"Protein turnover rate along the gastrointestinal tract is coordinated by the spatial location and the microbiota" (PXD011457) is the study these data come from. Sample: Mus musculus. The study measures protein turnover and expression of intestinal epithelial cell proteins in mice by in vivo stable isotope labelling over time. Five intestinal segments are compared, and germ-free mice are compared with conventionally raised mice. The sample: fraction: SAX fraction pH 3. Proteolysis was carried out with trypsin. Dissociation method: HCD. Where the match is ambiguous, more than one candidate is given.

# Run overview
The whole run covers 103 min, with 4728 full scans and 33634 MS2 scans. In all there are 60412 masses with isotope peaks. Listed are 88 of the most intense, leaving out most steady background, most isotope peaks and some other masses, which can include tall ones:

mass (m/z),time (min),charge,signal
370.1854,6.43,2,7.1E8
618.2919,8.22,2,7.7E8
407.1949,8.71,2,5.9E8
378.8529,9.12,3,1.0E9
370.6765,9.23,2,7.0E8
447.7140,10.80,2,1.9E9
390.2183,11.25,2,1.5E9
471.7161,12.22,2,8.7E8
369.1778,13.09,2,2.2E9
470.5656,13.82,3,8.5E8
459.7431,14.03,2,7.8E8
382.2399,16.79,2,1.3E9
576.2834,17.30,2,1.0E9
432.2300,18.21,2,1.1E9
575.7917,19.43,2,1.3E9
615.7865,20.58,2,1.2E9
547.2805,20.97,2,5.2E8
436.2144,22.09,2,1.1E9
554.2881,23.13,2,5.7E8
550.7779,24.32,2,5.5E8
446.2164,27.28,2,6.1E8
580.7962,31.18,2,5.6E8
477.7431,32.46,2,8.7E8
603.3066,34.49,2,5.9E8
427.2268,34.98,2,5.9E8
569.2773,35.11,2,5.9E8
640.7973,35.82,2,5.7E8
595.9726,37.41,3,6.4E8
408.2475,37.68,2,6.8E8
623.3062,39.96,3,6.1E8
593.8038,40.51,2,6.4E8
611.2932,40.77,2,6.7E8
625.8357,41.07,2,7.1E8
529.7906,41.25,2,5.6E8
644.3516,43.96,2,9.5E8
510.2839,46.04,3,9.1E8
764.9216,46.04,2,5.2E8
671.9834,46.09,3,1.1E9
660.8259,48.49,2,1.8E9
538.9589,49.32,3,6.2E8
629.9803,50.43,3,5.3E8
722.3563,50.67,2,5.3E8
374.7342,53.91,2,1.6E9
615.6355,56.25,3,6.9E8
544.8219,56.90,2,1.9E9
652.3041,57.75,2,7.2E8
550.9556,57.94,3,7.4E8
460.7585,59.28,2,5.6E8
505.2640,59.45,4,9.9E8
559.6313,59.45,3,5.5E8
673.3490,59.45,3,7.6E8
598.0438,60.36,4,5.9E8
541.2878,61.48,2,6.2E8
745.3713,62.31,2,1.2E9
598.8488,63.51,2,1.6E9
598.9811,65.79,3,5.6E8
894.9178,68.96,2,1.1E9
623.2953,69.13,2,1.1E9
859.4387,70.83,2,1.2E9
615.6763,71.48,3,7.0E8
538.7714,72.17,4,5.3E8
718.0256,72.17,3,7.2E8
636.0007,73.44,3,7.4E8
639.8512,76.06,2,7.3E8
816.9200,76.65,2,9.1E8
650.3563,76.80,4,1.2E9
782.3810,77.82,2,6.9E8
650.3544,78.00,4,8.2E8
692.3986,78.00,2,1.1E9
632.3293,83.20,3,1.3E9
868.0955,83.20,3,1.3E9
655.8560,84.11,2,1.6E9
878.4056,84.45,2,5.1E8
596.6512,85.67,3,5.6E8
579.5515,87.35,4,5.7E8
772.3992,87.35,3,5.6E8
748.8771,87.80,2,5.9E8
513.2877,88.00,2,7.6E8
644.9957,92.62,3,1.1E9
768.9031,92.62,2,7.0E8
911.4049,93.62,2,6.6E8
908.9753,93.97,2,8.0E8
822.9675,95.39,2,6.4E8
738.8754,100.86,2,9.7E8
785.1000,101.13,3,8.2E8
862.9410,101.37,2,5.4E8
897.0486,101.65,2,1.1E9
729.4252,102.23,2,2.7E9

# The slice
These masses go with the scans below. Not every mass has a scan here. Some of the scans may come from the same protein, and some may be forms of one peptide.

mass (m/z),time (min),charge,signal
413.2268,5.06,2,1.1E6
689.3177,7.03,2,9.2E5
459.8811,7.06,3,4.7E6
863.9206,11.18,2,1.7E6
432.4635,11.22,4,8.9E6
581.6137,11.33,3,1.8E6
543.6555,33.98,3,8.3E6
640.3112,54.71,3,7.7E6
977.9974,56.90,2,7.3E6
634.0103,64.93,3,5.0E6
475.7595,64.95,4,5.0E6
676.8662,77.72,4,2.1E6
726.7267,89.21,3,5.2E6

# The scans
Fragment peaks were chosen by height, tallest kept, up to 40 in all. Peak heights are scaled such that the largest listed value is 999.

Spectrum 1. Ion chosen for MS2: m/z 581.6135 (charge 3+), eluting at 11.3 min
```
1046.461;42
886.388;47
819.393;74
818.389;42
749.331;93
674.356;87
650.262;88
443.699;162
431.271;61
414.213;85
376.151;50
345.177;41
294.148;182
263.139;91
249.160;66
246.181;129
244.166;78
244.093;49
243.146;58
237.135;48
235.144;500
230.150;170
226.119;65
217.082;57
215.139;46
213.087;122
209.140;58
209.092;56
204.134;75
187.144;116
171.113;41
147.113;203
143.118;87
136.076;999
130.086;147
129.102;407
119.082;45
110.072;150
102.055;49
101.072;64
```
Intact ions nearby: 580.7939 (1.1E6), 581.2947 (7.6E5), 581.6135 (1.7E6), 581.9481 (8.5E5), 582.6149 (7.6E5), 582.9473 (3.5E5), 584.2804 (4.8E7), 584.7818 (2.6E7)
Candidates, best first: {"YVNKKEQESEVDM(ox)K": 0.60}
Protein: NADH dehydrogenase [ubiquinone] iron-sulfur protein 8, mitochondrial (Ndufs8, Q8K3J1), if the peptide is right
Explained peaks: 101.07 [imm Q] | 102.06 [imm E] | 129.10 [y1-H2O] | 130.09 [y1-NH3] | 136.08 [imm Y] | 147.11 [y1] | 217.08 [int. ES] | 230.15 [y2-CH4SO] | 235.14 [a2] | 243.15 [int. NK] | 263.14 [b2] | 294.15 [y2] | 345.18 [y3-CH4SO] | 1046.46 [y9-CH4SO]

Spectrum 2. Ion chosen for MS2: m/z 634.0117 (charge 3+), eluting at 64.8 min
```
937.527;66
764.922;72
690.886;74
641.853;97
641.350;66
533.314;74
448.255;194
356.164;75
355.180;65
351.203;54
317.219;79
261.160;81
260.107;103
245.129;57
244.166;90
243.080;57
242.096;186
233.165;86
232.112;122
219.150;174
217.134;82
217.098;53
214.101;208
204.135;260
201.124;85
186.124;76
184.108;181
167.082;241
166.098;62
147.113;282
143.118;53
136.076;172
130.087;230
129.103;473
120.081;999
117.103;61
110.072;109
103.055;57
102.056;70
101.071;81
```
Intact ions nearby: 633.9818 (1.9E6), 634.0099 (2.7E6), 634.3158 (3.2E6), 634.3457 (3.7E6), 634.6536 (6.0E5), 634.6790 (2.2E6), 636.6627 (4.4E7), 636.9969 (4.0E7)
Candidates, best first: {"QMIFVTDKGRYLPFGK": 0.99}
Protein: Zymogen granule membrane protein 16 (Zg16, Q8K0C5)
Explained peaks: 101.07 [a1] | 120.08 [imm F] | 129.10 [y1-H2O] | 130.09 [y1-NH3] | 136.08 [imm Y] | 147.11 [y1] | 186.12 [y2-H2O] | 201.12 [int. VT] | 204.14 [y2] | 217.13 [int. PF-CO] | 232.11 [a2] | 233.17 [int. IF-CO] | 242.10 [b2-H2O] | 243.08 [b2-NH3] | 245.13 [int. PF] | 260.11 [b2] | 261.16 [int. IF] | 351.20 [y3] | 355.18 [b3-H2O] | 356.16 [b3-NH3] | 448.26 [y4] | 533.31 [y9++] | 641.35 [y11++] | 641.85 [y11++ isotope] | 690.89 [y12++] | 937.53 [y8]

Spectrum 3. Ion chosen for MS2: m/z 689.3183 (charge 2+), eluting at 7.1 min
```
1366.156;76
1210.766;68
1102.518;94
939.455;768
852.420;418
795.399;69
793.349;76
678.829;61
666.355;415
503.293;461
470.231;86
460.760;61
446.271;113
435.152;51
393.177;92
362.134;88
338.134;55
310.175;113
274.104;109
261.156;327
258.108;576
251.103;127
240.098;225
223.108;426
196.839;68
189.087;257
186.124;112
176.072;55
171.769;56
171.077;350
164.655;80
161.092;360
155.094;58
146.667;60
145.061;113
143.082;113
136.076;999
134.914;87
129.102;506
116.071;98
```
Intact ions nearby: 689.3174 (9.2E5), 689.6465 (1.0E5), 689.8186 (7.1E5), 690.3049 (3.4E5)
Candidates, best first: {"TSSYSGEYGGKGGK": 0.99}
Protein: Zymogen granule membrane protein 16 (Zg16, Q8K0C5)
Explained peaks: 129.10 [y1-H2O] | 136.08 [imm Y] | 145.06 [int. SG] | 161.09 [a2] | 171.08 [b2-H2O] | 186.12 [y2-H2O] | 189.09 [b2] | 223.11 [int. SY-CO] | 251.10 [int. SY] | 258.11 [b3-H2O] | 261.16 [y3] | 274.10 [int. SGE] | 338.13 [int. SSY] | 446.27 [y5] | 470.23 [y10++] | 503.29 [y6] | 666.36 [y7] | 795.40 [y8] | 852.42 [y9] | 939.46 [y10] | 1102.52 [y11]

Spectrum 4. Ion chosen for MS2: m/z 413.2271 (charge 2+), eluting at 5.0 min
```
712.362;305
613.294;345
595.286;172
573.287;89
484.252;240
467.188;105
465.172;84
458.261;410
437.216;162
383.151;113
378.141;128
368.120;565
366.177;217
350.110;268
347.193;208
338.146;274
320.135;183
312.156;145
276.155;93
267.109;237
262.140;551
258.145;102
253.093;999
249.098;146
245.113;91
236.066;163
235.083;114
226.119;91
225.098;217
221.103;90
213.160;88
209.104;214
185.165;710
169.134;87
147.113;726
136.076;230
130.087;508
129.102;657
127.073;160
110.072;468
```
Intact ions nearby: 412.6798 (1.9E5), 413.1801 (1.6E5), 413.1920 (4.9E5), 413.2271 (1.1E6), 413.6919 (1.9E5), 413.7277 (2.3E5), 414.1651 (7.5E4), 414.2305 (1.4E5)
Candidates, best first: {"IVEHAEK": 0.99}
Protein: Elongation factor-like GTPase 1 (Efl1, Q8C0D5)
Explained peaks: 110.07 [imm H] | 129.10 [y1-H2O] | 130.09 [y1-NH3] | 147.11 [y1] | 185.17 [a2] | 213.16 [b2] | 258.15 [y2-H2O] | 276.16 [y2] | 320.14 [int. EHA-H2O] | 338.15 [int. EHA] | 347.19 [y3] | 366.18 [int. VEH] | 437.22 [int. VEHA] | 467.19 [int. EHAE] | 484.25 [y4] | 595.29 [y5-H2O] | 613.29 [y5] | 712.36 [y6]

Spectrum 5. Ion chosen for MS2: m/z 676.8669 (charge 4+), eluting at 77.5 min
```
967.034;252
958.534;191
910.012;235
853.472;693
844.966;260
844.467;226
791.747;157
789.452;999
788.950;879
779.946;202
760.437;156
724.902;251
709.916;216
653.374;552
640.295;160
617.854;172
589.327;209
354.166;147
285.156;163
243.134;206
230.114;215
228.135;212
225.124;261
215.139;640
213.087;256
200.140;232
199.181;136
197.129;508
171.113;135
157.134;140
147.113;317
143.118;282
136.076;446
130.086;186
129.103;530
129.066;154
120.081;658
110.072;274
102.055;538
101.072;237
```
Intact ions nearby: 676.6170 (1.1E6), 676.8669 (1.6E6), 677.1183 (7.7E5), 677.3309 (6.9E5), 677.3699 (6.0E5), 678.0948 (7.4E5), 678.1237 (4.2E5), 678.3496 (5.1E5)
Candidates, best first: {"ELETQGINLEGTIALTRYGGVGRGAK with an M+1 precursor": 0.90}
Protein: Aminopeptidase NAALADL1 (Naaladl1, Q7M758)
Explained peaks: 101.07 [imm Q] | 102.06 [a1] | 129.07 [int. GA] | 129.10 [y1-H2O] | 130.09 [y1-NH3] | 136.08 [imm Y] | 143.12 [int. GI-CO] | 147.11 [y1] | 171.11 [int. GI] | 200.14 [y2-H2O] | 215.14 [a2] | 225.12 [b2-H2O] | 228.14 [int. IN] | 230.11 [int. TQ] | 243.13 [b2] | 285.16 [int. GIN] | 354.17 [b3-H2O] | 617.85 [y12++] | 640.30 [b6-H2O] | 653.37 [y13++] | 709.92 [y14++] | 760.44 [y15++] | 779.95 [y16-H2O++] | 788.95 [y16++] | 789.45 [y16++ isotope] | 844.47 [y17-H2O++] | 844.97 [y17-NH3++] | 853.47 [y17++] | 910.01 [y18++] | 967.03 [y19++]

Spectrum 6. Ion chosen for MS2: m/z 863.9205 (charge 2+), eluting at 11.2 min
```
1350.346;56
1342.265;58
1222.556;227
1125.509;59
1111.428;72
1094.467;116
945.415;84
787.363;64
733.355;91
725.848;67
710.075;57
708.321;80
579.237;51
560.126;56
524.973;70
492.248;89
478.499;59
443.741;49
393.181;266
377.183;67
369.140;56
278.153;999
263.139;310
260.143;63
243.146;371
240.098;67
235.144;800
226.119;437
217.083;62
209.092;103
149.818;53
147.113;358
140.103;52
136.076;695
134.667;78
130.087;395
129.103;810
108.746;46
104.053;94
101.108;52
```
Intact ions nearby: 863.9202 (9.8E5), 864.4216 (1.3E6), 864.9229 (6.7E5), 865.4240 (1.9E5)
Candidates, best first: {"YVNKKEQESEVDMK": 0.99}
Protein: NADH dehydrogenase [ubiquinone] iron-sulfur protein 8, mitochondrial (Ndufs8, Q8K3J1)
Explained peaks: 101.11 [imm K] | 104.05 [imm M] | 129.10 [y1-H2O] | 130.09 [y1-NH3] | 136.08 [imm Y] | 147.11 [y1] | 217.08 [int. ES] | 235.14 [a2] | 243.15 [int. NK] | 260.14 [y2-H2O] | 263.14 [b2] | 278.15 [y2] | 377.18 [b3] | 393.18 [y3] | 492.25 [y4] | 708.32 [y6] | 1094.47 [y9] | 1222.56 [y10]

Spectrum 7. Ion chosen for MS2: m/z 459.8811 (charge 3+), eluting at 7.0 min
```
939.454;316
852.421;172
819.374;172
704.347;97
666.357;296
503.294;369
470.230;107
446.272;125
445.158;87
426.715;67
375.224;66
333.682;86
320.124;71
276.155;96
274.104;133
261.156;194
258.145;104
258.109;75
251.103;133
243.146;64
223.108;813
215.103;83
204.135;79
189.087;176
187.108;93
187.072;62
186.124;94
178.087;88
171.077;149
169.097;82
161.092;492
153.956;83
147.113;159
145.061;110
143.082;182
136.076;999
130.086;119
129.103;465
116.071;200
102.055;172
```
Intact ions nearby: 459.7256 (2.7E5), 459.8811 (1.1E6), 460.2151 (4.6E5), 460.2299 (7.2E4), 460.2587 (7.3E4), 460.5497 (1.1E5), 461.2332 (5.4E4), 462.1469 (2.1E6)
The same neutral mass as scan 3, at another charge and at about the same time. Recurring here: scan 3's b2, y3, y5, y6, y7, y9, y10 and y10++.
Candidates, best first: {"TSSYSGEYGGKGGK": 0.99}
Protein: Zymogen granule membrane protein 16 (Zg16, Q8K0C5)
Explained peaks: 102.06 [imm E] | 129.10 [y1-H2O] | 130.09 [y1-NH3] | 136.08 [imm Y] | 145.06 [int. SG] | 147.11 [y1] | 161.09 [a2] | 171.08 [b2-H2O] | 186.12 [y2-H2O] | 187.07 [int. GE] | 187.11 [y2-NH3] | 189.09 [b2] | 204.14 [y2] | 223.11 [int. SY-CO] | 243.15 [y3-H2O] | 251.10 [int. SY] | 258.11 [b3-H2O] | 261.16 [y3] | 274.10 [int. SGE] | 333.68 [y7++] | 426.72 [y9++] | 446.27 [y5] | 470.23 [y10++] | 503.29 [y6] | 666.36 [y7] | 852.42 [y9] | 939.45 [y10]

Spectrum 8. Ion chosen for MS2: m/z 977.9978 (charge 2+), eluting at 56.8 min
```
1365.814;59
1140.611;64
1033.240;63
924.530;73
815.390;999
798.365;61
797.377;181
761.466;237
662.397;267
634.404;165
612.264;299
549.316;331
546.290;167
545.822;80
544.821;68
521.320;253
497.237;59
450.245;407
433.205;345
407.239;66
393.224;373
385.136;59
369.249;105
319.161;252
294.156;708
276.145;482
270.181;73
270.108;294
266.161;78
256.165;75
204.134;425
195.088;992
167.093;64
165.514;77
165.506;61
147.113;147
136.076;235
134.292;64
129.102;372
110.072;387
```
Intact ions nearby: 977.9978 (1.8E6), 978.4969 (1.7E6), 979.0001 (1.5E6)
Candidates, best first: {"HGVVGVLVYTDPGDINDGK": 0.99}
Protein: Aminopeptidase NAALADL1 (Naaladl1, Q7M758)
Explained peaks: 110.07 [imm H] | 129.10 [y1-H2O] | 136.08 [imm Y] | 147.11 [y1] | 167.09 [a2] | 195.09 [b2] | 204.13 [y2] | 256.17 [int. GVV] | 266.16 [a3] | 270.11 [int. DPG] | 270.18 [int. GVL] | 276.15 [b3-H2O] | 294.16 [b3] | 319.16 [y3] | 369.25 [int. VGVL] | 385.14 [int. DPGD] | 393.22 [b4] | 433.21 [y4] | 450.25 [b5] | 497.24 [int. PGDIN] | 521.32 [a6] | 546.29 [y5] | 549.32 [b6] | 612.26 [int. PGDIND] | 634.40 [a7] | 662.40 [b7] | 761.47 [b8] | 797.38 [y8-H2O] | 798.37 [y8-NH3] | 815.39 [y8] | 924.53 [b9] | 1140.61 [b11]

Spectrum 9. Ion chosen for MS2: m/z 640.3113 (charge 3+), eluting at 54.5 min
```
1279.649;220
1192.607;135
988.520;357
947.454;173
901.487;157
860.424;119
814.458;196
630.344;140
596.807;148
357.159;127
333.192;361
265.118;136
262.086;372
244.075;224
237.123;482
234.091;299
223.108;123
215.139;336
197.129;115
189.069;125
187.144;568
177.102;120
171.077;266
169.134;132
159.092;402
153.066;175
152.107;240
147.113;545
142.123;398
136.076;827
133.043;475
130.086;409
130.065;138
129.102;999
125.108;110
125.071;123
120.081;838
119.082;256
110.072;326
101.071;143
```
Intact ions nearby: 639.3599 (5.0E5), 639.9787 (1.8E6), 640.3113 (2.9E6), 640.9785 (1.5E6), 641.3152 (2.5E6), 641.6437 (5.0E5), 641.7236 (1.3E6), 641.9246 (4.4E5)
Candidates, best first: {"LTC(cam)TYSGFSSPRVEWK with an M+1 precursor": 0.99}
Protein: Junctional adhesion molecule A (F11r, O88792)
Explained peaks: 120.08 [imm F] | 129.10 [y1-H2O] | 130.09 [y1-NH3] | 133.04 [imm C(cam)] | 136.08 [imm Y] | 147.11 [y1] | 159.09 [imm W] | 187.14 [a2] | 197.13 [b2-H2O] | 215.14 [b2] | 223.11 [y3-NH3++] | 234.09 [int. TC(cam)-CO] | 237.12 [int. TY-CO] | 244.08 [int. TC(cam)-H2O] | 262.09 [int. TC(cam)] | 265.12 [int. TY] | 333.19 [y2] | 357.16 [b3-H2O] | 596.81 [y10++] | 814.46 [y6] | 901.49 [y7] | 988.52 [y8] | 1192.61 [y10] | 1279.65 [y11]

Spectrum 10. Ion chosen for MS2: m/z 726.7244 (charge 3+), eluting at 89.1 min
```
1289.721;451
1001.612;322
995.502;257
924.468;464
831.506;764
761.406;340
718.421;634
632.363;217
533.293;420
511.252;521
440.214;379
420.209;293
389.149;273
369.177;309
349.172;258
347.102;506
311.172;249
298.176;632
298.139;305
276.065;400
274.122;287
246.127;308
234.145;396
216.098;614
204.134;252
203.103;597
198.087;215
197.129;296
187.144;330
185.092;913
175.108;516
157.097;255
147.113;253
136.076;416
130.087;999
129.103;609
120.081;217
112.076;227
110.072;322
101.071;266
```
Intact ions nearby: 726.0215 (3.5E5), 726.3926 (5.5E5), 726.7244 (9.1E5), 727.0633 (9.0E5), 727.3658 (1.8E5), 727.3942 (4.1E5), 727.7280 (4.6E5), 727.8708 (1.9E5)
Candidates, best first: {"TTLADC(cam)LISSNGIISSRLAGK with an M+1 precursor": 0.90}
Protein: Elongation factor-like GTPase 1 (Efl1, Q8C0D5)
Explained peaks: 129.10 [y1-H2O] | 130.09 [y1-NH3] | 147.11 [y1] | 175.11 [a2] | 185.09 [b2-H2O] | 203.10 [b2] | 204.13 [y2] | 298.18 [b3-H2O] | 347.10 [int. ADC(cam)] | 389.15 [int. DC(cam)L] | 718.42 [y7] | 831.51 [y8] | 1001.61 [y10] | 1289.72 [y13]

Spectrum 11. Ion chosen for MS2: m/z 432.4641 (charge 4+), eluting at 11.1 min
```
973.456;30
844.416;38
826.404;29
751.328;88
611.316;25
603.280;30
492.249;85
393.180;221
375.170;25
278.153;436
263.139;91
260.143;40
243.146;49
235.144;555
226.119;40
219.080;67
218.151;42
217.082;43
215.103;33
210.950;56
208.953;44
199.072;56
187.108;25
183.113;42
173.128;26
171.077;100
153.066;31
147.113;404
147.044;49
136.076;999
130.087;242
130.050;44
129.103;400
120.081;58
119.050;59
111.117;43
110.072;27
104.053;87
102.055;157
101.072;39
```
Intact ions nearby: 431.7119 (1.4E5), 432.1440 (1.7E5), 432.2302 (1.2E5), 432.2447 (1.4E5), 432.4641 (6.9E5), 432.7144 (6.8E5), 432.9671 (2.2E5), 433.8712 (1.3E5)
The same neutral mass as scan 6, in a different charge state and at about the same time. Shared peaks include scan 6's b2, y1, y2, y3 and y4.
Candidates, best first: {"YVNKKEQESEVDMK": 0.90}
Protein: NADH dehydrogenase [ubiquinone] iron-sulfur protein 8, mitochondrial (Ndufs8, Q8K3J1)
Explained peaks: 101.07 [imm Q] | 102.06 [imm E] | 104.05 [imm M] | 129.10 [y1-H2O] | 130.09 [y1-NH3] | 136.08 [imm Y] | 147.11 [y1] | 187.11 [int. VD-CO] | 199.07 [int. ES-H2O] | 215.10 [int. VD] | 217.08 [int. ES] | 235.14 [a2] | 243.15 [int. NK] | 260.14 [y2-H2O] | 263.14 [b2] | 278.15 [y2] | 375.17 [y3-H2O] | 393.18 [y3] | 492.25 [y4] | 603.28 [y5-H2O]

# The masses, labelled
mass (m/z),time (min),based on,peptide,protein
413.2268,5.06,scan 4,IVEHAEK,Efl1
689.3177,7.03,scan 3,TSSYSGEYGGKGGK,Zg16
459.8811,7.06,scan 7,TSSYSGEYGGKGGK,Zg16
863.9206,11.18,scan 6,YVNKKEQESEVDMK,Ndufs8
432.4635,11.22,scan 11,YVNKKEQESEVDMK,Ndufs8
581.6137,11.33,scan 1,YVNKKEQESEVDM(ox)K (uncertain),"Ndufs8, if the peptide is right"
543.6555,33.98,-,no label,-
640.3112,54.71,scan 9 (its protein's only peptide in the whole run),LTC(cam)TYSGFSSPRVEWK with an M+1 precursor,F11r (rests on one peptide)
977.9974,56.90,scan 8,HGVVGVLVYTDPGDINDGK,Naaladl1
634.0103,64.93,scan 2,QMIFVTDKGRYLPFGK,Zg16
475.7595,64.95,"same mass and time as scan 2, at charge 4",QMIFVTDKGRYLPFGK,Zg16
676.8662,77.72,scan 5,ELETQGINLEGTIALTRYGGVGRGAK with an M+1 precursor,Naaladl1
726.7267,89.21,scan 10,TTLADC(cam)LISSNGIISSRLAGK with an M+1 precursor,Efl1

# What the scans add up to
- Scans 2, 3 and 7: 2 peptides of Zymogen granule membrane protein 16 (Zg16, Q8K0C5). These scans cover residues 23-36 and 107-122 of its 167 residues.
- Scans 4 and 10: 2 peptides of Elongation factor-like GTPase 1 (Efl1, Q8C0D5). These scans cover residues 33-53 and 1113-1119 of its 1127 residues.
- Scans 5 and 8: 2 peptides of Aminopeptidase NAALADL1 (Naaladl1, Q7M758). These scans cover residues 181-206 and 213-231 of its 745 residues.